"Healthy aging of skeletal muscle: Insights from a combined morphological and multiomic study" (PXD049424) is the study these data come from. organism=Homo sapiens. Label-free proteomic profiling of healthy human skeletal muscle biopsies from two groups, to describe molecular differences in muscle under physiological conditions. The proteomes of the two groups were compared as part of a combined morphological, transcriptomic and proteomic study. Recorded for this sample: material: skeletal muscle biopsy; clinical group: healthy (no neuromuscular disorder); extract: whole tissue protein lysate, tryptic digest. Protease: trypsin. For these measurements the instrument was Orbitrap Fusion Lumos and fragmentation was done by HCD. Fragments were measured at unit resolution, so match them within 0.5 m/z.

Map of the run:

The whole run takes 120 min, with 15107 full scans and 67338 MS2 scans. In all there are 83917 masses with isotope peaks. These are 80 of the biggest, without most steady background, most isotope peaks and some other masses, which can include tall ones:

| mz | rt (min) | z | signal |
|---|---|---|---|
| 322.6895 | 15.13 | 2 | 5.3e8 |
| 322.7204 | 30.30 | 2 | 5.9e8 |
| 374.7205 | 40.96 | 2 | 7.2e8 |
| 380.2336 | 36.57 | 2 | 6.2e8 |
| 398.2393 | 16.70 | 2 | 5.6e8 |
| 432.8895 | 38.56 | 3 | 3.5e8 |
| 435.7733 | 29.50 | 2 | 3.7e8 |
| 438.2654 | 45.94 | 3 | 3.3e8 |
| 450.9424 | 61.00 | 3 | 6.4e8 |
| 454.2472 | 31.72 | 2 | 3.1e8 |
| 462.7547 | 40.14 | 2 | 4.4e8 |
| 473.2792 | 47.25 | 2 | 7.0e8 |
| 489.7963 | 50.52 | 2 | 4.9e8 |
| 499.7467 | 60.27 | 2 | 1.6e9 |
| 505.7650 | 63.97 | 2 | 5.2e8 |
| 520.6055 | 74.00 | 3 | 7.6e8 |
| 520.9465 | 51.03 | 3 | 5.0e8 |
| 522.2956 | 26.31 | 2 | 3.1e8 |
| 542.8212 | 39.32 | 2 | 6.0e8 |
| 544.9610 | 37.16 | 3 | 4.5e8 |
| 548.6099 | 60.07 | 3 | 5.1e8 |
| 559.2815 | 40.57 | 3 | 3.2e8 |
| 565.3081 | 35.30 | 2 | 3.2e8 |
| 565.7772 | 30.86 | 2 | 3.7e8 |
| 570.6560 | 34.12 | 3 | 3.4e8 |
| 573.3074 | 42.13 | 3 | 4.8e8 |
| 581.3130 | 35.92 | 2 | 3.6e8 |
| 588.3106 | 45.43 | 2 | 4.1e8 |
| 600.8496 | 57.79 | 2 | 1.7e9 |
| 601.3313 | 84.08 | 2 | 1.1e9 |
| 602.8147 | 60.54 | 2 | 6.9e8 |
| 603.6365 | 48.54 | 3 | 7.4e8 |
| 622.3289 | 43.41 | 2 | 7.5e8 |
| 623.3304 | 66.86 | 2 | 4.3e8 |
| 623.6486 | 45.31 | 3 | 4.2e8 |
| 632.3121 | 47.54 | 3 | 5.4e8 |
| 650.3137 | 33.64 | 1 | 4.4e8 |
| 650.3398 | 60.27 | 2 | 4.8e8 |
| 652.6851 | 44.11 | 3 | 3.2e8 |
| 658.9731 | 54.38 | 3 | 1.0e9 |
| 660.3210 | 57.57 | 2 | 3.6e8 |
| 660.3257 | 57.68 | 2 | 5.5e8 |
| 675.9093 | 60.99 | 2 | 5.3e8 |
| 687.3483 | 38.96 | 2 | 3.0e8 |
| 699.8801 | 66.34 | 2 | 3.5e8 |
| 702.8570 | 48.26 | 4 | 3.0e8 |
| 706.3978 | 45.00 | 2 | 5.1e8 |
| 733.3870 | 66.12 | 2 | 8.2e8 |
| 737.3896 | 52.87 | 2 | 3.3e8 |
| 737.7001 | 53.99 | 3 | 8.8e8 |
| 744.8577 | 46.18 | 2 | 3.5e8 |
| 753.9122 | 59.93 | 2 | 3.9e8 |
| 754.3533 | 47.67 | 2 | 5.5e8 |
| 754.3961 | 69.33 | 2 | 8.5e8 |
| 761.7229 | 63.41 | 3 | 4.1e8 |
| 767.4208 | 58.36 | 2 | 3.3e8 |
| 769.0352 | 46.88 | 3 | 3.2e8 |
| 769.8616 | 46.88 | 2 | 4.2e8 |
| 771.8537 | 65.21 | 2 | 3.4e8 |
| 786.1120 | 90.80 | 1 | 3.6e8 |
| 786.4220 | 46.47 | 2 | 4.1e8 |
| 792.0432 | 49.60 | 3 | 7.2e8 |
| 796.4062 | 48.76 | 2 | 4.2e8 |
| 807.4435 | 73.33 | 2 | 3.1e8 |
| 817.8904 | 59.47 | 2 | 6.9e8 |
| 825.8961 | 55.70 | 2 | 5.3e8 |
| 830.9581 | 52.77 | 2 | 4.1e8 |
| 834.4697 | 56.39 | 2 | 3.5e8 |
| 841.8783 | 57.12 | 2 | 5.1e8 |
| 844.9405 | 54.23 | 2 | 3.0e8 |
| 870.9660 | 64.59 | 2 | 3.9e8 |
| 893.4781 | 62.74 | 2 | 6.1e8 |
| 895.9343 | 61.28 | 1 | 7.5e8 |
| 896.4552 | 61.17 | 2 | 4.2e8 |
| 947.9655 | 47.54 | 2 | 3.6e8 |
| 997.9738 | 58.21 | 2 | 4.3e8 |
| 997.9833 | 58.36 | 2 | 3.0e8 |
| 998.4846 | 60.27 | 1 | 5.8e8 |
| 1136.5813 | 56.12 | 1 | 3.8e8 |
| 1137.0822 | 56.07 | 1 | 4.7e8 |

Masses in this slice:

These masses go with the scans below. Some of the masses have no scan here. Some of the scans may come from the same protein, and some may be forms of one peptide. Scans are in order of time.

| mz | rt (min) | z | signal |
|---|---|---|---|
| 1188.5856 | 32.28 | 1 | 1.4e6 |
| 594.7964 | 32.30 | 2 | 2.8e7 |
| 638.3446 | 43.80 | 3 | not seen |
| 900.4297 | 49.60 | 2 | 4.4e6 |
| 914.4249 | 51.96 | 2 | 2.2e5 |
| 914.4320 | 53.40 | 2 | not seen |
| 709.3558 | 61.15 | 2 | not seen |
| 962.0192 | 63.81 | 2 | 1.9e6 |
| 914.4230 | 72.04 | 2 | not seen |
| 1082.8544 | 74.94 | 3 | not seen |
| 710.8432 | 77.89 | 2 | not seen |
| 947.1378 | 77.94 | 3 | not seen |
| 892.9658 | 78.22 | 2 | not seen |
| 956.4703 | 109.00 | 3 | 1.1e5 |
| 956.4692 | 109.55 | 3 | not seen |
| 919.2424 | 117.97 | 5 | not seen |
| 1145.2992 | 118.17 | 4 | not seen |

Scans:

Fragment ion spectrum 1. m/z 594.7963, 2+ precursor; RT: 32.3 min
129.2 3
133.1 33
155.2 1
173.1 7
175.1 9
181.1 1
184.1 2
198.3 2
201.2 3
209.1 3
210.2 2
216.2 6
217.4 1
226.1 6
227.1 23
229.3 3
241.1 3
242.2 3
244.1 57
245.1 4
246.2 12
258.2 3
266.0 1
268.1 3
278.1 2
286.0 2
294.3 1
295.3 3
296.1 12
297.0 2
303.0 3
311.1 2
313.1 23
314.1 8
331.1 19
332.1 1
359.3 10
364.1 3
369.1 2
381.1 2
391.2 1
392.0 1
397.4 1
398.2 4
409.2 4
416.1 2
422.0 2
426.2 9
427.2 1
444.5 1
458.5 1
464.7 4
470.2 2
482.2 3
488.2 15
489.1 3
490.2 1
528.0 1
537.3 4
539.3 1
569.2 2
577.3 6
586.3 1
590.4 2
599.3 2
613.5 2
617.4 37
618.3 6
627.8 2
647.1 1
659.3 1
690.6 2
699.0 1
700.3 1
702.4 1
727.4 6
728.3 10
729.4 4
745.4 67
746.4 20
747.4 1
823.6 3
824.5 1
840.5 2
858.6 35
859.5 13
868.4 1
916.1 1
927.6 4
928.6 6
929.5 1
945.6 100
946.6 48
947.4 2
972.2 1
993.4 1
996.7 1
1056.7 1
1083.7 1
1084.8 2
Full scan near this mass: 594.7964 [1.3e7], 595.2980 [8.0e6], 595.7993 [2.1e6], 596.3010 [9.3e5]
Leading candidate: DQSLQEELAR
Certainty: firm
Alternative assignments: -
Protein: Alpha-actinin-2 (ACTN2, P35609)
Peak identities: 945.6: y8+ | 745.4: y6+ | 244.1: b2+ | 946.6: y8+ isotope | 617.4: y5+ | 858.6: y7+ | 313.1: b3-H2O+ | 227.1: b2-NH3+ | 746.4: y6+ isotope | 331.1: b3+ | 488.2: y4+ | 859.5: y7+ isotope | 246.2: y2+ | 359.3: y3+ | 728.3: y6-NH3+ | 426.2: b4-H2O+ | 175.1: y1+ | 727.4: y6-H2O+ | 618.3: y5+ isotope | 928.6: y8-NH3+ | 216.2: a2+ | 226.1: b2-H2O+ | 729.4: y6-NH3+ isotope | 927.6: y8-H2O+ | 489.1: y4+ isotope | 840.5: y7-H2O+ | 599.3: y5-H2O+ | 929.5: y8-NH3+ isotope

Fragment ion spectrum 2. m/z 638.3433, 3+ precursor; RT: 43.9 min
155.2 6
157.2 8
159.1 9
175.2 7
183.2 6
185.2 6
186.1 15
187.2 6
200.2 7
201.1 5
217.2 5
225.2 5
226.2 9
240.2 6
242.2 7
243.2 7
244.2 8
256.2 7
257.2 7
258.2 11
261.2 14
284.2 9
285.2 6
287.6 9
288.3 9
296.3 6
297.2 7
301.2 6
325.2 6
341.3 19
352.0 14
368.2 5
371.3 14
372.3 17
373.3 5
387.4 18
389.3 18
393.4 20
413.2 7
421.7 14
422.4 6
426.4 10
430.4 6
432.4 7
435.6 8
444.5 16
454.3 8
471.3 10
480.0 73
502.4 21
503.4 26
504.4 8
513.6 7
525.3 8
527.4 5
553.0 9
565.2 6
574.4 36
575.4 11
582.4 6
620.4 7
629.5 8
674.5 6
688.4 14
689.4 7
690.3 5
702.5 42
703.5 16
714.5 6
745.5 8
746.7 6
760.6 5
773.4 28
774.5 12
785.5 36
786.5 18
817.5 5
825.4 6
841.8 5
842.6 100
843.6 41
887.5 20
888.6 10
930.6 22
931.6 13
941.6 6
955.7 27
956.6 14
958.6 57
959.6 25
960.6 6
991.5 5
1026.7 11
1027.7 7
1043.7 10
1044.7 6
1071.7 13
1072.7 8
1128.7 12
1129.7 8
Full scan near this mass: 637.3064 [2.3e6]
Leading candidate: RQFAAQANAIGPWIQNK
Certainty: firm
Alternative assignments: -
Protein: Alpha-actinin-2 (ACTN2, P35609)
Peak identities: 842.6: y7+ | 480.0: b9++ | 958.6: b9+ | 702.5: b6+ | 843.6: y7+ isotope | 574.4: b5+ | 785.5: y6+ | 773.4: b7+ | 955.7: y8+ | 503.4: b4+ | 959.6: b9+ isotope | 502.4: y4+ | 887.5: b8+ | 393.4: y6++ | 786.5: y6+ isotope | 387.4: b7++ | 389.3: y3+ | 372.3: y3-NH3+ | 444.5: b8++ | 703.5: b6+ isotope | 371.3: y3-H2O+ | 688.4: y5+ | 352.0: b6++ | 261.2: y2+ | 956.6: y8+ isotope | 1071.7: b10+ | 774.5: b7+ isotope | 1128.7: b11+ | 1026.7: y9+ | 575.4: b5+ isotope | 888.6: b8+ isotope | 159.1: imm W | 745.5: a7+ | 1072.7: b10+ isotope | 244.2: y2-NH3+ | 1129.7: b11+ isotope | 504.4: b4+ isotope | 689.4: y5+ isotope | 1027.7: y9+ isotope | 432.4: b3+ | 674.5: a6+ | 373.3: y3-NH3+ isotope

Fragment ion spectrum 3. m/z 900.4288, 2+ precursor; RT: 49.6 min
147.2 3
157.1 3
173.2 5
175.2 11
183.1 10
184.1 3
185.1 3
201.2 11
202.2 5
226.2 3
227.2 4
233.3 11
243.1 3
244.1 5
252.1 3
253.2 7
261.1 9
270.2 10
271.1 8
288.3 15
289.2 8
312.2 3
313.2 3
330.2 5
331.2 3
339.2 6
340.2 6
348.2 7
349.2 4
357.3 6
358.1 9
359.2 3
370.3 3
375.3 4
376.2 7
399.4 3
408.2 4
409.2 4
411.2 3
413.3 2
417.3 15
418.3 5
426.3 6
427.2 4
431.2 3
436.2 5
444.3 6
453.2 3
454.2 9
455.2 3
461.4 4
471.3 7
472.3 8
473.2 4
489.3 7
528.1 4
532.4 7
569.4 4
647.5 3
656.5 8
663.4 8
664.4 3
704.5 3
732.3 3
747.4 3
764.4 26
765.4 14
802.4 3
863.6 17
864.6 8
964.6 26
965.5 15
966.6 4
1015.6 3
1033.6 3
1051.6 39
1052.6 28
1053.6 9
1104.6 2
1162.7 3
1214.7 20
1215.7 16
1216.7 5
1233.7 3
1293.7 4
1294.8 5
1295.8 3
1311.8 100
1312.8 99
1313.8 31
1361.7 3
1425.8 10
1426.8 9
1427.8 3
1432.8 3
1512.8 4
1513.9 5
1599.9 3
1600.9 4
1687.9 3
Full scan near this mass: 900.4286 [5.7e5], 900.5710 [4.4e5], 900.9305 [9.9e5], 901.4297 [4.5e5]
Leading candidate: ISSSNPYSTVTMDELR
Certainty: firm
Alternative assignments: -
Protein: Alpha-actinin-2 (ACTN2, P35609)
Peak identities: 1311.8: y11+ | 1312.8: y11+ isotope | 1051.6: y9+ | 1052.6: y9+ isotope | 764.4: y6+ | 964.6: y8+ | 1214.7: y10+ | 863.6: y7+ | 1215.7: y10+ isotope | 417.3: y3+ | 965.5: y8+ isotope | 288.3: b3+ or y2+ | 765.4: y6+ isotope | 175.2: y1+ | 201.2: b2+ | 183.1: b2-H2O+ | 1425.8: y12+ | 270.2: b3-H2O+ | 1426.8: y12+ isotope | 663.4: y5+ | 864.6: y7+ isotope | 656.5: y11++ | 472.3: b5-NH3+ | 532.4: y4+ | 471.3: b5-H2O+ | 489.3: b5+ | 357.3: b4-H2O+ | 173.2: a2+ | 1294.8: y11-NH3+ | 418.3: y3+ isotope | 1293.7: y11-H2O+ | 375.3: b4+ | 461.4: a5+ | 569.4: b6-NH3+ | 664.4: y5+ isotope | 399.4: y3-H2O+ | 1599.9: y14+ | 747.4: y6-NH3+ | 732.3: b7-NH3+ | 1033.6: y9-H2O+ | 1295.8: y11-NH3+ isotope

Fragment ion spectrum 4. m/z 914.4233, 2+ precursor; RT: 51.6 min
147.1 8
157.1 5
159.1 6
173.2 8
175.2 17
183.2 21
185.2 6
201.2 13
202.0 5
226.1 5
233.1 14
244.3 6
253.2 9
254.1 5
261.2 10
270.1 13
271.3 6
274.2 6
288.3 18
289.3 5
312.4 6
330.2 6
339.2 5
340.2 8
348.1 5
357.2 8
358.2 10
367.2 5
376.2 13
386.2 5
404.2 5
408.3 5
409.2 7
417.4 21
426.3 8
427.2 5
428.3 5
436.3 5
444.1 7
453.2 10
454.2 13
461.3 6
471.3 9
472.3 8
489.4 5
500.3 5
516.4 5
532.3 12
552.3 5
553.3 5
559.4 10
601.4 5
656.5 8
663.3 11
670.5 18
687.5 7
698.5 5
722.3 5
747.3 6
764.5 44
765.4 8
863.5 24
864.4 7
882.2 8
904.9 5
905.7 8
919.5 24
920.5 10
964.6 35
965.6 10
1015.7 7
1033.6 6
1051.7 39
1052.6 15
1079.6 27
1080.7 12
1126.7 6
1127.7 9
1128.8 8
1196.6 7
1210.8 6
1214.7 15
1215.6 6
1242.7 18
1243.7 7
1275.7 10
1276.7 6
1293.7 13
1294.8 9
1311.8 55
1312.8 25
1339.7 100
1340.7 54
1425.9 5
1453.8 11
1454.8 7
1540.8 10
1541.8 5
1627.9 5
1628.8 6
Against scan 3, the neutral mass is about 27.99 Da heavier. The peaks in common include that scan's b5+, y1+, y3+, y4+, y5+, y6+, y7+ and y8+. Shifted by that mass, divided by the ion's charge: that scan's y9+ to 1079.6, y10+ to 1242.7, y11+ to 1339.7, y11++ to 670.5, y12+ to 1453.8.
Leading candidate: ISSSNPYS[Formyl]TVTMDELR
Certainty: fair
Alternative assignments: -
Protein: Alpha-actinin-2 (ACTN2, P35609), if the peptide is right
Peak identities: 1339.7: y11+ | 1340.7: y11+ isotope | 764.5: y6+ | 964.6: y8+ | 1079.6: y9+ | 863.5: y7+ | 417.4: y3+ | 183.2: b2-H2O+ | 1242.7: y10+ | 288.3: b3+ or y2+ | 670.5: y11++ | 175.2: y1+ | 270.1: b3-H2O+ | 201.2: b2+ | 532.3: y4+ | 1080.7: y9+ isotope | 663.3: y5+ | 1453.8: y12+ | 1540.8: y13+ or b14+ | 358.2: b4-NH3+ | 471.3: b5-H2O+ | 173.2: a2+ | 765.4: y6+ isotope | 905.7: precursor-H2O++ | 1454.8: y12+ isotope | 1243.7: y10+ isotope | 864.4: b8+ | 1628.8: y14+ isotope | 747.3: y6-NH3+ | 461.3: a5+ | 1627.9: y14+ | 489.4: b5+ | 157.1: y1-H2O+

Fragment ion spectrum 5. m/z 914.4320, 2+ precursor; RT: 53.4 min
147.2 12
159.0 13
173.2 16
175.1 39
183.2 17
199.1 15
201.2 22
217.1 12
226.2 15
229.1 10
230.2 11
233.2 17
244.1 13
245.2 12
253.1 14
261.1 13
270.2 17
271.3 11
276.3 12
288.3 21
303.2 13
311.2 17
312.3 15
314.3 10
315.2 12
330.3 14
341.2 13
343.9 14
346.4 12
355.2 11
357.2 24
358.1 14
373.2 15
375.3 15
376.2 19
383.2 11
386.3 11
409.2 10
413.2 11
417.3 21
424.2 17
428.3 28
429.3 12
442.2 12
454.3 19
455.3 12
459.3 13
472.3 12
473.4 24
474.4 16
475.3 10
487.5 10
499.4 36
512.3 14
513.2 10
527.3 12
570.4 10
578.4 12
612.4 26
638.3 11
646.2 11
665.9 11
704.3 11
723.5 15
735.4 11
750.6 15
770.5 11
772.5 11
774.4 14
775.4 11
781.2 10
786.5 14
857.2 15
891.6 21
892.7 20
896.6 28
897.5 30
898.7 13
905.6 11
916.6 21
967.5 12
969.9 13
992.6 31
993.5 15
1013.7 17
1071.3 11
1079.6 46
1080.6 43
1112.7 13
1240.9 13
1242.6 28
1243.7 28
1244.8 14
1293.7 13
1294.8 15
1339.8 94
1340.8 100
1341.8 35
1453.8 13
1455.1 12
Compared with scan 3, the neutral mass is about 28.01 Da heavier. Recurring here: that scan's b2+, b4+, y1+ and y3+. Moved by the same mass: that scan's y7+ to 891.6, y8+ to 992.6, y9+ to 1079.6, y10+ to 1242.6, y11+ to 1339.8.
Leading candidate: ISSSNPYSTVT[Formyl]MDELR
Certainty: good
Alternative assignments: -
Protein: Alpha-actinin-2 (ACTN2, P35609)
Peak identities: 1339.8: y11+ | 1079.6: y9+ | 175.1: y1+ | 992.6: y8+ | 1242.6: y10+ | 1243.7: y10+ isotope | 357.2: b4-H2O+ | 201.2: b2+ | 891.6: y7+ | 417.3: y3+ | 288.3: y2+ or b3+ | 270.2: b3-H2O+ or y2-H2O+ | 183.2: b2-H2O+ | 173.2: a2+ | 993.5: y8+ isotope | 375.3: b4+ | 774.4: y6-H2O+ | 1453.8: y12+ | 472.3: b5-NH3+ | 905.6: precursor-H2O++

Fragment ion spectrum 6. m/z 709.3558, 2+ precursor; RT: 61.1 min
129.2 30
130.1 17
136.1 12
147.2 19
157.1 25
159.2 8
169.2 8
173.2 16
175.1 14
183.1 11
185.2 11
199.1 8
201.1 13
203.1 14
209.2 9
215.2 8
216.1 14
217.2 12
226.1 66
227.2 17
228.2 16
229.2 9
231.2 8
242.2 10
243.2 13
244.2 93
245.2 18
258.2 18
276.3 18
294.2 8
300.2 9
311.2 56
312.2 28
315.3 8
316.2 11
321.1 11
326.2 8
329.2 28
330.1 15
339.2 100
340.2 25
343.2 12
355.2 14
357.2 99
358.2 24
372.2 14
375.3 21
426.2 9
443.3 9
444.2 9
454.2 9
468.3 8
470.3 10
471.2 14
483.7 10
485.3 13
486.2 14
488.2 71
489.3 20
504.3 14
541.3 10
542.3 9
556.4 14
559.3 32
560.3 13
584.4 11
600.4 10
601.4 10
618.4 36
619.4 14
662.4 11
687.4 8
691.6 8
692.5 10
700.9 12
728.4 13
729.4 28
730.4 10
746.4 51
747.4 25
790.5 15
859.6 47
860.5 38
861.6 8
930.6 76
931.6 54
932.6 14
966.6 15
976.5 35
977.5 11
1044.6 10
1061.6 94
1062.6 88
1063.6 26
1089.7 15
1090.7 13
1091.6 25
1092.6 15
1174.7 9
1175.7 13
Leading candidate: [Formyl]-QSIMAIQNEVEK
Certainty: good
Alternative assignments: -
Protein: Alpha-actinin-2 (ACTN2, P35609)
Peak identities: 339.2: b3-H2O+ | 357.2: b3+ | 1061.6: y9+ | 244.2: b2+ | 930.6: y8+ | 488.2: b4+ | 226.1: b2-H2O+ | 931.6: y8+ isotope | 746.4: y6+ | 859.6: y7+ | 618.4: y5+ | 559.3: b5+ | 129.2: a1+ or y1-H2O+ | 729.4: y6-NH3+ | 329.2: a3+ | 747.4: y6+ isotope | 157.1: b1+ | 375.3: y3+ | 489.3: b4+ isotope | 147.2: y1+ | 258.2: y2-H2O+ | 276.3: y2+ | 216.1: a2+ | 471.2: b4-NH3+ | 504.3: y4+ | 619.4: y5+ isotope | 560.3: b5+ isotope | 728.4: y6-H2O+ | 730.4: y6-NH3+ isotope | 470.3: b4-H2O+ | 541.3: b5-H2O+ | 600.4: y5-H2O+ | 1174.7: y10+

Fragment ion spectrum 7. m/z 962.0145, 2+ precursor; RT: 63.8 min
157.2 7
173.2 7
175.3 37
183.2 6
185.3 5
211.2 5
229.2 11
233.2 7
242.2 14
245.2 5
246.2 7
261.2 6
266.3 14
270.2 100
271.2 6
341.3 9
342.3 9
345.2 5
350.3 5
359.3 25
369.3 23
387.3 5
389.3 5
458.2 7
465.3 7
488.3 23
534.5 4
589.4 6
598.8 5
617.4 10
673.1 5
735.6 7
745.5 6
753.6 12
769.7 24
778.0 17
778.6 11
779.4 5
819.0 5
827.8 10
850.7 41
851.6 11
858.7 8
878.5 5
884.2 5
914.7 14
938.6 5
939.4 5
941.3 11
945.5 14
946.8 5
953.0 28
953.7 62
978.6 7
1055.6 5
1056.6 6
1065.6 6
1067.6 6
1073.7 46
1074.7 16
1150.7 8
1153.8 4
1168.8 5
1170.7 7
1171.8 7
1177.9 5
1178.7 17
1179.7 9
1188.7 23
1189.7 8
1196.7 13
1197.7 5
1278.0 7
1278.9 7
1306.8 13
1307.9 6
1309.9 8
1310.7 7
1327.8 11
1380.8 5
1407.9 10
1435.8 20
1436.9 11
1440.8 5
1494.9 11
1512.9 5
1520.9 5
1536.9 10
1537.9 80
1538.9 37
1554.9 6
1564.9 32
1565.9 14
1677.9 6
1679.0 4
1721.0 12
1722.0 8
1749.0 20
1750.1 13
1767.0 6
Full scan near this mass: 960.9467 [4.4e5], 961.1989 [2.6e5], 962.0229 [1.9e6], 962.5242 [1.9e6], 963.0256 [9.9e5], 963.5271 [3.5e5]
Compared with scan 1, the neutral mass is about 734.44 Da heavier. Shared peaks include scan 1's y1+, y2+, y3+, y4+, y5+, y6+, y7+ and y8+. Moved by the same mass: scan 1's b2+ to 978.6 (b8+ here), b3+ to 1065.6 (b9+ here).
Leading candidate: [Formyl]-QLVPIRDQSLQEELAR
Certainty: good
Alternative assignments: -
Protein: Alpha-actinin-2 (ACTN2, P35609)
Peak identities: 270.2: b2+ | 1537.9: y13-NH3+ | 1073.7: y9+ | 850.7: b7+ | 175.3: y1+ | 1538.9: y13-NH3+ isotope | 1564.9: b13+ | 953.0: precursor-H2O++ | 359.3: y3+ | 369.3: b3+ | 1188.7: y10+ | 488.3: y4+ | 1749.0: b15+ | 1435.8: b12+ | 778.0: y13++ | 1178.7: b10+ | 1074.7: y9+ isotope | 945.5: y8+ | 1565.9: b13+ isotope | 242.2: a2+ | 1306.8: b11+ | 1721.0: a15+ | 1327.8: y11-NH3+ | 1436.9: b12+ isotope | 229.2: y2-NH3+ | 851.6: b7+ isotope | 1536.9: y13-H2O+ or a13+ | 827.8: y14++ | 1407.9: a12+ | 617.4: y5+ | 341.3: a3+ or y3-H2O+ | 1179.7: b10+ isotope | 858.7: y7+ | 1189.7: y10+ isotope | 1150.7: a10+ | 735.6: b6+ | 978.6: b8+ | 246.2: y2+ | 1170.7: y10-H2O+ | 1767.0: y15+ | 1065.6: b9+ | 1677.9: b14+ | 1056.6: y9-NH3+ | 1554.9: y13+ | 745.5: y6+ | 1307.9: b11+ isotope | 1055.6: y9-H2O+ | 673.1: y11++ | 1440.8: y12-NH3+ | 884.2: y15++ | 1679.0: b14+ isotope

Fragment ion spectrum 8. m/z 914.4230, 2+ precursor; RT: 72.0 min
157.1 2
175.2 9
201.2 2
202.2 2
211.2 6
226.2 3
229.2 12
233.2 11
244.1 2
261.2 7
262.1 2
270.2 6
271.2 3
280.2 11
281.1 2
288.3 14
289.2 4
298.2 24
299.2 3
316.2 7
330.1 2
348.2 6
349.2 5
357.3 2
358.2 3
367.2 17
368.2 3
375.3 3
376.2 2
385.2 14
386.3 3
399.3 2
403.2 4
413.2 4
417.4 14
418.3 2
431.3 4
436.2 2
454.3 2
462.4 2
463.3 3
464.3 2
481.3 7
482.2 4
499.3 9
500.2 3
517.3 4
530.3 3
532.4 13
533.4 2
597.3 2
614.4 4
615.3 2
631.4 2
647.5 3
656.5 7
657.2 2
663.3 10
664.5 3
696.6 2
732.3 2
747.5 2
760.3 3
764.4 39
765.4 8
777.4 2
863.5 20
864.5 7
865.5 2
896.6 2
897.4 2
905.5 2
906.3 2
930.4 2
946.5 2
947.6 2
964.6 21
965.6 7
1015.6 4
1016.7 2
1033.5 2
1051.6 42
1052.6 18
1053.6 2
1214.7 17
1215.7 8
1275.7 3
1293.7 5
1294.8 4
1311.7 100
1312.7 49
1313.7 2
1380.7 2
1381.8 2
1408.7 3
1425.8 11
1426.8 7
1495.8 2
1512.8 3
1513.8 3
Relative to scan 3, this peptide measures about 27.99 Da heavier. Shared peaks include that scan's y6+, y7+, y8+, y9+, y10+, y11+, y11++ and y12+. Moved by the same mass: scan 3's b2+ to 229.2, b4+ to 403.2, b5+ to 517.3.
Leading candidate: [Formyl]-ISSSNPYSTVTMDELR
Certainty: fair
Alternative assignments: IS[Formyl]SSNPYSTVTMDELR (speculative)
Protein: Alpha-actinin-2 (ACTN2, P35609)
Peak identities for the leading candidate: 1311.7: y11+ | 1312.7: y11+ isotope | 1051.6: y9+ | 764.4: y6+ | 298.2: b3-H2O+ | 964.6: y8+ | 863.5: y7+ | 1052.6: y9+ isotope | 1214.7: y10+ | 417.4: y3+ | 385.2: b4-H2O+ | 288.3: y2+ or a3+ | 532.4: y4+ | 229.2: b2+ | 1425.8: y12+ | 663.3: y5+ | 175.2: y1+ | 499.3: b5-H2O+ | 765.4: y6+ isotope | 1215.7: y10+ isotope | 656.5: y11++ | 316.2: b3+ | 864.5: b8+ | 1426.8: y12+ isotope | 270.2: y2-H2O+ | 211.2: b2-H2O+ | 1293.7: y11-H2O+ | 614.4: b6+ | 517.3: b5+ | 1294.8: y11-H2O+ isotope | 403.2: b4+ | 760.3: b7-NH3+ | 386.3: b4-H2O+ isotope | 375.3: a4+ | 1513.8: y13+ isotope | 1512.8: y13+ | 1408.7: y12-NH3+ | 664.5: y5+ isotope | 418.3: y3+ isotope | 777.4: b7+ | 157.1: y1-H2O+ | 533.4: y4+ isotope | 1033.5: y9-H2O+ | 201.2: a2+ | 946.5: y8-H2O+ | 865.5: b8+ isotope | 615.3: b6+ isotope

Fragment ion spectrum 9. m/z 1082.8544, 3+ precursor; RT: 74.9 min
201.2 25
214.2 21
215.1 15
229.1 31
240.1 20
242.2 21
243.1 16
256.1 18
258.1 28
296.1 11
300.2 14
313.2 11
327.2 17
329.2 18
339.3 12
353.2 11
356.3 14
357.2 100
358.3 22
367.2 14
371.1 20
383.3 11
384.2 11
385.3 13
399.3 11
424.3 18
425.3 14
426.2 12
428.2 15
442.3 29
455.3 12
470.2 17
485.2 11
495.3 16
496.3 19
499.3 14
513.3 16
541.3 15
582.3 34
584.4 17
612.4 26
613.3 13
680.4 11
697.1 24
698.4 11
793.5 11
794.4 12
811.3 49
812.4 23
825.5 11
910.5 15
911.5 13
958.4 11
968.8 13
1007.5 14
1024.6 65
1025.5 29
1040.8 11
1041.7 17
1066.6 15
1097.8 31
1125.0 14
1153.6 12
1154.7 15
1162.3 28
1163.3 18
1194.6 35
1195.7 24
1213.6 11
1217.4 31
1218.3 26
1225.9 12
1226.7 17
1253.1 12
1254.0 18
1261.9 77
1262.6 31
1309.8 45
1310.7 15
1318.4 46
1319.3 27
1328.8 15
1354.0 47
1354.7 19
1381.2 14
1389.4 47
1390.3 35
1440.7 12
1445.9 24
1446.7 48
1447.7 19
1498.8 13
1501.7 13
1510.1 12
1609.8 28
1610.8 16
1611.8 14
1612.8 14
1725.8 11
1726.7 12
Leading candidate: VEQIAAIAQELNELDYHDAVNVNDRC[Trioxidation]QK
Certainty: good
Alternative assignments: -
Protein: Alpha-actinin-2 (ACTN2, P35609)
Peak identities: 357.2: b3+ | 1261.9: y21++ | 1024.6: y8+ | 811.3: y6+ | 1446.7: y12+ | 1354.0: y23++ | 1389.4: y24++ | 1318.4: y22++ | 1194.6: y10+ | 582.3: y4+ | 1262.6: b12-H2O+ | 1097.8: y18++ | 229.1: b2+ | 1025.5: y8+ isotope | 442.3: a4+ | 1609.8: y13+ | 1162.3: y19++ | 612.4: b6+ | 201.2: a2+ | 1445.9: y25++ | 1195.7: y10+ isotope | 812.4: y6+ isotope | 358.3: b3+ isotope | 1447.7: y12+ isotope | 329.2: a3+ | 470.2: b4+ | 1610.8: y13+ isotope | 910.5: y7+ | 541.3: b5+ | 1007.5: y8-NH3+ | 613.3: b6+ isotope | 794.4: y6-NH3+ | 426.2: y3+

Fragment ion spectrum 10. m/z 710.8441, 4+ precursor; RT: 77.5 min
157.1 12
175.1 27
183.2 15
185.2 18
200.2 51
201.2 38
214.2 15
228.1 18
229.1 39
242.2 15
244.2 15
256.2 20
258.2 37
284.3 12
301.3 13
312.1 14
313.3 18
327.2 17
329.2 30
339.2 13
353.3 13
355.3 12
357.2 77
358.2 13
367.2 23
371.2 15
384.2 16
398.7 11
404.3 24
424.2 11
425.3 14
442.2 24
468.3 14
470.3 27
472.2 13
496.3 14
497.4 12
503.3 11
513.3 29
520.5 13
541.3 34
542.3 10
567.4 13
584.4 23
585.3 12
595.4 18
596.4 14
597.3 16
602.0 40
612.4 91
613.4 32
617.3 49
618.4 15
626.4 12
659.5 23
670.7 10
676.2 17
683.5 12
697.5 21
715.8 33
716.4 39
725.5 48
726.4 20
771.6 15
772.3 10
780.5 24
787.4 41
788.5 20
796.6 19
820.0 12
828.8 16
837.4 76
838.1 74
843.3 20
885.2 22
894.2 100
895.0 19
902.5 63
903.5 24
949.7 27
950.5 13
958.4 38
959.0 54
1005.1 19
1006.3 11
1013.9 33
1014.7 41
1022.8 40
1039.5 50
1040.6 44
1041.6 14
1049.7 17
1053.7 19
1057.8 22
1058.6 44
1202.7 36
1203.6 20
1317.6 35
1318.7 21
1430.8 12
Leading candidate: VEQIAAIAQ[Deamidated]ELNELDYHDAVNVNDR
Certainty: tentative
Alternative assignments: VEQIAAIAQELN[Deamidated]ELDYHDAVNVNDR (speculative); VEQIAAIAQELNELDYHDAVNVNDR selected as M+1 (speculative)
Protein: Alpha-actinin-2 (ACTN2, P35609)
Peak identities for the leading candidate: 894.2: y15++ | 612.4: b6+ | 357.2: b3+ | 837.4: y14++ | 902.5: y8+ | 1039.5: y9+ | 617.3: y5+ | 725.5: b7+ | 1058.6: y18++ | 787.4: y7+ | 1022.8: y17++ | 602.0: y10++ | 716.4: y6+ | 229.1: b2+ | 958.4: y16++ | 1202.7: y10+ | 1317.6: y11+ | 541.3: b5+ | 715.8: y12++ | 613.4: b6+ isotope | 329.2: a3+ | 513.3: a5+ | 175.1: y1+ | 470.3: b4+ | 780.5: y13++ | 903.5: y8+ isotope | 404.3: y3+ | 659.5: y11++ | 584.4: a6+ or b11++ | 1318.7: y11+ isotope | 726.4: b7+ isotope | 1203.6: y10+ isotope | 788.5: y7+ isotope | 796.6: b8+ | 595.4: b6-NH3+ | 618.4: y5+ isotope | 339.2: b3-H2O+ | 358.2: b3+ isotope | 157.1: y1-H2O+ | 820.0: b15++ | 1430.8: y12+ | 503.3: y4+ | 542.3: b5+ isotope

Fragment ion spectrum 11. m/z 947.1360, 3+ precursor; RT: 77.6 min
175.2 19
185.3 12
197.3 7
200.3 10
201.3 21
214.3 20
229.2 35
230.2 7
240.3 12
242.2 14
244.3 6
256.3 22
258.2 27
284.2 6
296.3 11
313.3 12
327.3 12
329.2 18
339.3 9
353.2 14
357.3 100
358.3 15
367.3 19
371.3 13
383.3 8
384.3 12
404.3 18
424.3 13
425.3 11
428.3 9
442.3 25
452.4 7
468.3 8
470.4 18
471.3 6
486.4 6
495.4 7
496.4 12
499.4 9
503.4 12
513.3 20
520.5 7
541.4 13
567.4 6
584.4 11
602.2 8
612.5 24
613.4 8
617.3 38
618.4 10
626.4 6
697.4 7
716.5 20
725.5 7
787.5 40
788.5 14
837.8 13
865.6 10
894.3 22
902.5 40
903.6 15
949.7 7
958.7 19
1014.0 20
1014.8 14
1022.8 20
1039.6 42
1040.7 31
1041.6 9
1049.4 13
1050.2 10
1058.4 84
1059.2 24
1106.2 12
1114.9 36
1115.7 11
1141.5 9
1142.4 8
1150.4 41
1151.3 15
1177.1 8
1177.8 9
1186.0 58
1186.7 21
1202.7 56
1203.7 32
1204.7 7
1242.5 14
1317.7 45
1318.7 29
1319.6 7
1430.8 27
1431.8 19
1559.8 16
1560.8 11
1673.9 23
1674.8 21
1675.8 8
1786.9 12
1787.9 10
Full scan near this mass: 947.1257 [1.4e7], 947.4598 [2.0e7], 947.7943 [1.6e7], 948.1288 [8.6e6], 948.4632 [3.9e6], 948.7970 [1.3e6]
Compared with scan 9, the neutral mass is about 407.16 Da lighter. Recurring here: scan 9's b2+, b3+, b4+, b5+ and b6+. Shifted by that mass: scan 9's y4+ to 175.2 (y1+ here), y6+ to 404.3 (y3+ here), y7+ to 503.4 (y4+ here), y8+ to 617.3 (y5+ here), y10+ to 787.5 (y7+ here).
Leading candidate: VEQIAAIAQELNELDYHDAVNVNDR
Certainty: firm
Alternative assignments: -
Protein: Alpha-actinin-2 (ACTN2, P35609)
Peak identities: 357.3: b3+ | 1058.4: y18++ | 1186.0: y21++ | 1202.7: y10+ | 1317.7: y11+ | 1039.6: y9+ | 1150.4: y20++ | 787.5: y7+ | 902.5: y8+ | 617.3: y5+ | 1114.9: y19++ | 229.2: b2+ | 1203.7: y10+ isotope | 1040.7: y9+ isotope | 1318.7: y11+ isotope | 1430.8: y12+ | 612.5: b6+ | 1673.9: y14+ | 894.3: y15++ | 201.3: a2+ | 1674.8: y14+ isotope | 1022.8: y17++ | 716.5: y6+ | 958.7: y16++ | 175.2: y1+ | 1431.8: y12+ isotope | 404.3: y3+ | 470.4: b4+ | 1559.8: y13+ | 358.3: b3+ isotope | 903.6: y8+ isotope | 788.5: y7+ isotope | 1242.5: y22++ | 837.8: y14++ | 541.4: b5+ | 503.4: y4+ | 1786.9: y15+ | 1560.8: y13+ isotope | 618.4: y5+ isotope | 1787.9: y15+ isotope | 339.3: b3-H2O+ | 613.4: b6+ isotope | 949.7: y16-H2O++ | 520.5: y9++ | 725.5: b7+ | 452.4: b4-H2O+ | 486.4: y4-NH3+ | 471.3: b4+ isotope

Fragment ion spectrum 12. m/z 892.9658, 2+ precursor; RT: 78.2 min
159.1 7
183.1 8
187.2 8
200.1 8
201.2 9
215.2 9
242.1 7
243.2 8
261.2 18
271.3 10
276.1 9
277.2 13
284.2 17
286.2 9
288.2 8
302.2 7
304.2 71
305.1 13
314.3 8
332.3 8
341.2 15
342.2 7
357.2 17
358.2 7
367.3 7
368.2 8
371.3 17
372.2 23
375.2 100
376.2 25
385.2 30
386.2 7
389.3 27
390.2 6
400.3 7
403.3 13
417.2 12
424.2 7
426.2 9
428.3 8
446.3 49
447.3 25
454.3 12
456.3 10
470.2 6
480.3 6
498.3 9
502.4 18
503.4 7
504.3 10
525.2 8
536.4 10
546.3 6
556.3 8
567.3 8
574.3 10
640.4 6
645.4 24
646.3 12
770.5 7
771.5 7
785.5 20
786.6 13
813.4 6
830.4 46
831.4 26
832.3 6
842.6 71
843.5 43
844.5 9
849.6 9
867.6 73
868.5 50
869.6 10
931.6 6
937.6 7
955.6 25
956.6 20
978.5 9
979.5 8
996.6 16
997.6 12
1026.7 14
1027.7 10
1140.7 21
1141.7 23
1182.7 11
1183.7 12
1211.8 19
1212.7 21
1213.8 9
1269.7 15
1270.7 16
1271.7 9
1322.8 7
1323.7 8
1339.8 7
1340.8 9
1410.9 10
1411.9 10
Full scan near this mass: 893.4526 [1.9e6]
Compared with scan 2, the neutral mass is about 128.09 Da lighter. The peaks in common include scan 2's y2+, y3+, y4+, y6+, y7+, y8+ and y9+. Moved by the same mass: scan 2's b3+ to 304.2 (b2+ here), b4+ to 375.2 (b3+ here), b5+ to 446.3 (b4+ here), b6+ to 574.3 (b5+ here), b7+ to 645.4 (b6+ here).
Leading candidate: [Formyl]-QFAAQANAIGPWIQNK
Certainty: good
Alternative assignments: -
Protein: Alpha-actinin-2 (ACTN2, P35609)
Peak identities: 375.2: b3+ | 304.2: b2+ | 842.6: y7+ | 446.3: b4+ | 830.4: b8+ | 843.5: y7+ isotope | 389.3: y3+ | 831.4: b8+ isotope | 376.2: b3+ isotope | 955.6: y8+ | 645.4: b6+ | 1140.7: y10+ | 785.5: y6+ | 1211.8: y11+ | 502.4: y4+ | 261.2: y2+ | 357.2: b3-H2O+ | 371.3: y3-H2O+ | 1026.7: y9+ | 786.6: y6+ isotope | 646.3: b6+ isotope | 1027.7: y9+ isotope | 574.3: b5+ | 1410.9: y13+ | 1411.9: y13+ isotope | 286.2: b2-H2O+ | 276.1: a2+ | 428.3: b4-H2O+ | 243.2: y2-H2O+ | 556.3: b5-H2O+ | 1339.8: y12+ | 159.1: imm W | 503.4: y4+ isotope | 1322.8: y12-NH3+ | 937.6: y8-H2O+ | 813.4: b8-NH3+ | 546.3: a5+ | 390.2: y3+ isotope

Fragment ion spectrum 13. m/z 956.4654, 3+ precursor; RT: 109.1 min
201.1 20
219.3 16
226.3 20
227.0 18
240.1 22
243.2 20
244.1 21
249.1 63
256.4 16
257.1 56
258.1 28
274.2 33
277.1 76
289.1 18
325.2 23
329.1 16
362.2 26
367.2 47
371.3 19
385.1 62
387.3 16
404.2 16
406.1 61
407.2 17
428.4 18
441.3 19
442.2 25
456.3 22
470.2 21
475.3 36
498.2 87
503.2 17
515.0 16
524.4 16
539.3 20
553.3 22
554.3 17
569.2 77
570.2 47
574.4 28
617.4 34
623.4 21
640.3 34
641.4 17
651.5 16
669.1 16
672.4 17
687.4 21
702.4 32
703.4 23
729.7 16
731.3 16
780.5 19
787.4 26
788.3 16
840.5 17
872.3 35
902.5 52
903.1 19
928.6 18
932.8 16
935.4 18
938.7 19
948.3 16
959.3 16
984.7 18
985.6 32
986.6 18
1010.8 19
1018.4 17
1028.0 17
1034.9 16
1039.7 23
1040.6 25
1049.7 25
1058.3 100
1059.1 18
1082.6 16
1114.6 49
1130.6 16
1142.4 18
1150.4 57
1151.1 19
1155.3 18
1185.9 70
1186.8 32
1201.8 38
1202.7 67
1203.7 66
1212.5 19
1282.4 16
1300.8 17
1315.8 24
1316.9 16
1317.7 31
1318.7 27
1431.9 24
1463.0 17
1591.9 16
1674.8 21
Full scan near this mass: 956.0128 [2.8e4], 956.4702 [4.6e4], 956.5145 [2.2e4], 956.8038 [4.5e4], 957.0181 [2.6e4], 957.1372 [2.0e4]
Compared with scan 11, the neutral mass is about 27.99 Da heavier. The peaks in common include scan 11's y7+, y8+, y10+, y11+, y18++, y19++, y20++ and y21++. Shifted by that mass: that scan's b2+ to 257.1, b3+ to 385.1, b4+ to 498.2, b5+ to 569.2, b6+ to 640.3.
Leading candidate: [Formyl]-VEQIAAIAQELNELDYHDAVNVNDR
Certainty: good
Alternative assignments: -
Protein: Alpha-actinin-2 (ACTN2, P35609)
Peak identities: 1058.3: y18++ | 498.2: b4+ | 569.2: b5+ | 1185.9: y21++ | 1202.7: y10+ | 385.1: b3+ | 1150.4: y20++ | 257.1: b2+ | 902.5: y8+ | 1114.6: y19++ | 640.3: b6+ | 617.4: y5+ | 1317.7: y11+ | 1318.7: y11+ isotope | 787.4: y7+ | 470.2: a4+ | 780.5: y13++ | 641.4: b6+ isotope | 503.2: y4+ | 788.3: y7+ isotope | 404.2: y3+

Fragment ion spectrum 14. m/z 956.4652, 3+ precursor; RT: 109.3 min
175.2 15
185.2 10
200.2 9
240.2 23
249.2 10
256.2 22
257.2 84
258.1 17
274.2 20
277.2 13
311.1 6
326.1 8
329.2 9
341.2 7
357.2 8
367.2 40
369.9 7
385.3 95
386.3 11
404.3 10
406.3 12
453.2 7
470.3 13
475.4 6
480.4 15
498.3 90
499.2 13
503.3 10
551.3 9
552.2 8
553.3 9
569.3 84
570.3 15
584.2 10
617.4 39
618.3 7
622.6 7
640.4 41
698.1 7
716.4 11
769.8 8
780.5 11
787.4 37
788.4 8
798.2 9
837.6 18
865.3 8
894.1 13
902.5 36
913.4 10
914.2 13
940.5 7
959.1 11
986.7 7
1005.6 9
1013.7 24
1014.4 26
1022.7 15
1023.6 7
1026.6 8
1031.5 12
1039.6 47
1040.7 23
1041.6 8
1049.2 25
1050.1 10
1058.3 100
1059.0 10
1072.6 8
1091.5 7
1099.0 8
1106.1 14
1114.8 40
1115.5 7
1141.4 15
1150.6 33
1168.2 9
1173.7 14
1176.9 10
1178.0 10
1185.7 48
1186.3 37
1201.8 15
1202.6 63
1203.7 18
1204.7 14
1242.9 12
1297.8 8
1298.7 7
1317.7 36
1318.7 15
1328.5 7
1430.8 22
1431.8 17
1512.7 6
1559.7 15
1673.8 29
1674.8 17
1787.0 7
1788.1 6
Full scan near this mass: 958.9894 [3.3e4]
Same precursor as scan 13 and at about the same time. Shared peaks include scan 13's y7+, y8+, y10+, y11+, y13++, y18++, y19++ and y21++.
Leading candidate: [Formyl]-VEQIAAIAQELNELDYHDAVNVNDR
Certainty: fair
Alternative assignments: -
Protein: Alpha-actinin-2 (ACTN2, P35609), if the peptide is right
Peak identities: 1058.3: y18++ | 385.3: b3+ | 498.3: b4+ | 257.2: b2+ | 569.3: b5+ | 1202.6: y10+ | 1185.7: y21++ | 1039.6: y9+ | 640.4: b6+ | 1114.8: y19++ | 367.2: b3-H2O+ | 617.4: y5+ | 787.4: y7+ | 1317.7: y11+ | 902.5: y8+ | 1673.8: y14+ | 1049.2: y18-H2O++ | 1013.7: y17-H2O++ | 1040.7: y9+ isotope | 1430.8: y12+ | 1203.7: y10+ isotope | 837.6: y14++ | 1674.8: y14+ isotope | 1431.8: y12+ isotope | 1318.7: y11+ isotope | 175.2: y1+ | 570.3: b5+ isotope | 480.4: b4-H2O+ | 1559.7: y13+ | 1022.7: y17++ | 894.1: y15++ | 499.2: b4+ isotope | 914.2: y24+++ | 470.3: a4+ | 780.5: y13++ | 716.4: y6+ | 503.3: y4+ | 404.3: y3+ | 551.3: b5-H2O+ | 788.4: y7+ isotope | 357.2: a3+ | 618.3: y5+ isotope | 1787.0: y15+ | 1788.1: y15+ isotope

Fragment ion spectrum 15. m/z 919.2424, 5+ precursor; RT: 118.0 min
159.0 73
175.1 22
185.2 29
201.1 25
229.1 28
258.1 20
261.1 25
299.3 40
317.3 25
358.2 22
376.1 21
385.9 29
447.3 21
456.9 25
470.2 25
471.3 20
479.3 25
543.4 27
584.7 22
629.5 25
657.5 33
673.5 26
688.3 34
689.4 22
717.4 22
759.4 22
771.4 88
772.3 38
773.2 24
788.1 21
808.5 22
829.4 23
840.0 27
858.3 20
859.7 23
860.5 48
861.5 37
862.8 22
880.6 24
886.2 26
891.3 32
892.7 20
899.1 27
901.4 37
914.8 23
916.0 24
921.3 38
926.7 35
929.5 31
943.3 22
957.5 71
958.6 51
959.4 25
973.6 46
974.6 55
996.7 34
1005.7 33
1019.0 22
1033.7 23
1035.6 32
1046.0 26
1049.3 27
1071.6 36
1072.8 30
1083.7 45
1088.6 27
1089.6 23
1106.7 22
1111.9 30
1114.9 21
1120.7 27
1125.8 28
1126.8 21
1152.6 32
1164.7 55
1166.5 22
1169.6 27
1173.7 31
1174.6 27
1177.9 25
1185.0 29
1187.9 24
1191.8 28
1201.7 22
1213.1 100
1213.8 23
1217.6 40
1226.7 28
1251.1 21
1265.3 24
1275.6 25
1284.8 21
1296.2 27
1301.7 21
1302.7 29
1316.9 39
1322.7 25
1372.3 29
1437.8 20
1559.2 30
Leading candidate: RAAPFNNWMEGAM[Oxidation]EDLQDMFIVHSIEEIQSLITAHEQFK
Certainty: tentative
Alternative assignments: RAAPFNNWMEGAMEDLQDM[Oxidation]FIVHSIEEIQSLITAHEQFK (tentative)
Protein: Alpha-actinin-2 (ACTN2, P35609)
Peak identities for the leading candidate: 771.4: b7+ | 159.0: imm W | 957.5: b8+ | 958.6: b8+ isotope | 860.5: y7+ | 973.6: y8+ | 1217.6: b10+ | 299.3: b3+ | 772.3: b7+ isotope | 688.3: y5+ | 657.5: b6+ | 1005.7: y17++ | 1173.7: y10+ | 1111.9: y19++ | 1372.3: y23++ | 543.4: b5+ | 1174.6: y10+ isotope | 1088.6: b9+ | 673.5: b12++ | 479.3: b8++ | 916.0: precursor-H2O^5 | 1089.6: b9+ isotope | 759.4: y6+ | 1301.7: y11+

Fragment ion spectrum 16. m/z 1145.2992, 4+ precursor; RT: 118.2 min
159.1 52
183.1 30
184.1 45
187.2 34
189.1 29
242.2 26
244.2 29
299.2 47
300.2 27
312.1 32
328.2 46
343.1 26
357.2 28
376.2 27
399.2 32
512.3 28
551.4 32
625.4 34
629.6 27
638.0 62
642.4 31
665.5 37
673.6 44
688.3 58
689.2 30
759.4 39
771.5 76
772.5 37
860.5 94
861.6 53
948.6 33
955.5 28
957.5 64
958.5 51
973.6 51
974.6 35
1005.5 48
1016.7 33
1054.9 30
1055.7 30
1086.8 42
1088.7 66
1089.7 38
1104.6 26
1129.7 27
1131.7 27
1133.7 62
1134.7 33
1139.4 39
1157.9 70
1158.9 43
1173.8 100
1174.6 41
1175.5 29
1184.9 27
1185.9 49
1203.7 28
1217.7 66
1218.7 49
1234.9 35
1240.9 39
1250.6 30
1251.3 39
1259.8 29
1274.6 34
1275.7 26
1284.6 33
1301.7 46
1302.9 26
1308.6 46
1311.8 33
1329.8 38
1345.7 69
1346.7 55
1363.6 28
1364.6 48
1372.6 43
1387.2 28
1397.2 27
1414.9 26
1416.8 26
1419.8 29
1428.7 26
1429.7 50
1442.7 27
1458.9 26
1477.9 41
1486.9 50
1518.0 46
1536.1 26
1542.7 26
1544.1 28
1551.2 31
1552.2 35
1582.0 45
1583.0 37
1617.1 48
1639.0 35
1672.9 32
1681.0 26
Leading candidate: RAAPFNNWMEGAMEDLQDMFIVHSIEEIQSLITAHEQFK selected as M+2
Certainty: fair
Alternative assignments: RAAPFNNWMEGAMEDLQ[Deamidated]DMFIVHSIEEIQSLITAHEQFK selected as M+1 (speculative); RAAPFNN[Deamidated]WMEGAMEDLQDMFIVHSIEEIQSLITAHEQFK selected as M+1 (speculative)
Protein: Alpha-actinin-2 (ACTN2, P35609)
Peak identities for the leading candidate: 1173.8: y10+ | 860.5: y7+ | 771.5: b7+ | 1345.7: b12+ | 1217.7: b10+ | 1088.7: b9+ | 957.5: b8+ | 638.0: b11++ | 1346.7: b12+ isotope | 861.6: y7+ isotope | 159.1: imm W | 973.6: y8+ | 1218.7: b10+ isotope | 299.2: b3+ | 1308.6: y22++ | 1301.7: y11+ | 1582.0: b27++ | 673.6: b12++ | 1372.6: y23++ | 1086.8: y9+ | 1174.6: y10+ isotope | 759.4: y6+ | 1089.7: b9+ isotope | 772.5: b7+ isotope | 974.6: y8+ isotope | 1234.9: b21++ | 1274.6: b11+ | 551.4: y4+ | 1672.9: y14+ | 1551.2: y26++ | 1250.6: y21++ | 1054.9: b27+++ or y18++ | 1419.8: y24-H2O++ | 1387.2: b24-H2O++ | 1544.1: y13+ | 955.5: y8-H2O+ | 1275.7: b11+ isotope | 1104.6: b19++ | 1302.9: y11+ isotope | 1414.9: y12+ | 1428.7: y24++ or b37+++

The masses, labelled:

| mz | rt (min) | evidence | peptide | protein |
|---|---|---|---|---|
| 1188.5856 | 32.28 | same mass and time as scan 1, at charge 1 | DQSLQEELAR | ACTN2 |
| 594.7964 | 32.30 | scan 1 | DQSLQEELAR | ACTN2 |
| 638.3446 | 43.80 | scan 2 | RQFAAQANAIGPWIQNK | ACTN2 |
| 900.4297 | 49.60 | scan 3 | ISSSNPYSTVTMDELR | ACTN2 |
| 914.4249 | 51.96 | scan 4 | ISSSNPYS[Formyl]TVTMDELR (uncertain) | ACTN2, if the peptide is right |
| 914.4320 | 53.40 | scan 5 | ISSSNPYSTVT[Formyl]MDELR | ACTN2 |
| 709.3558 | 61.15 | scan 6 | [Formyl]-QSIMAIQNEVEK | ACTN2 |
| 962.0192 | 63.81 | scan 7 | [Formyl]-QLVPIRDQSLQEELAR | ACTN2 |
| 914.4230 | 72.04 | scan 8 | [Formyl]-ISSSNPYSTVTMDELR (site uncertain) | ACTN2 |
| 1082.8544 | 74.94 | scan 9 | VEQIAAIAQELNELDYHDAVNVNDRC[Trioxidation]QK | ACTN2 |
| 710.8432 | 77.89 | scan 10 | VEQIAAIAQ[Deamidated]ELNELDYHDAVNVNDR (modification uncertain) | ACTN2 |
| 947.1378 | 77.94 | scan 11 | VEQIAAIAQELNELDYHDAVNVNDR | ACTN2 |
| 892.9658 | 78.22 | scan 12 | [Formyl]-QFAAQANAIGPWIQNK | ACTN2 |
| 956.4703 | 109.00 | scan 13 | [Formyl]-VEQIAAIAQELNELDYHDAVNVNDR | ACTN2 |
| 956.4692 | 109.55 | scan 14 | [Formyl]-VEQIAAIAQELNELDYHDAVNVNDR (uncertain) | ACTN2, if the peptide is right |
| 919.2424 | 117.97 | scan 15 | RAAPFNNWMEGAM[Oxidation]EDLQDMFIVHSIEEIQSLITAHEQFK (site uncertain) | ACTN2 |
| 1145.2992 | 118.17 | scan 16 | RAAPFNNWMEGAMEDLQDMFIVHSIEEIQSLITAHEQFK selected as M+2 (uncertain) | ACTN2 |

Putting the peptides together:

- Scans 1, 2, 3, 5, 6, 7, 8, 9, 10, 11, 12, 13, 15 and 16: 9 peptides of Alpha-actinin-2 (ACTN2, P35609). These scans cover residues 458-485, 524-562, 573-584, 593-608, 616-631 and 640-656 of its 894 residues. Scans 4 and 14 may belong here too.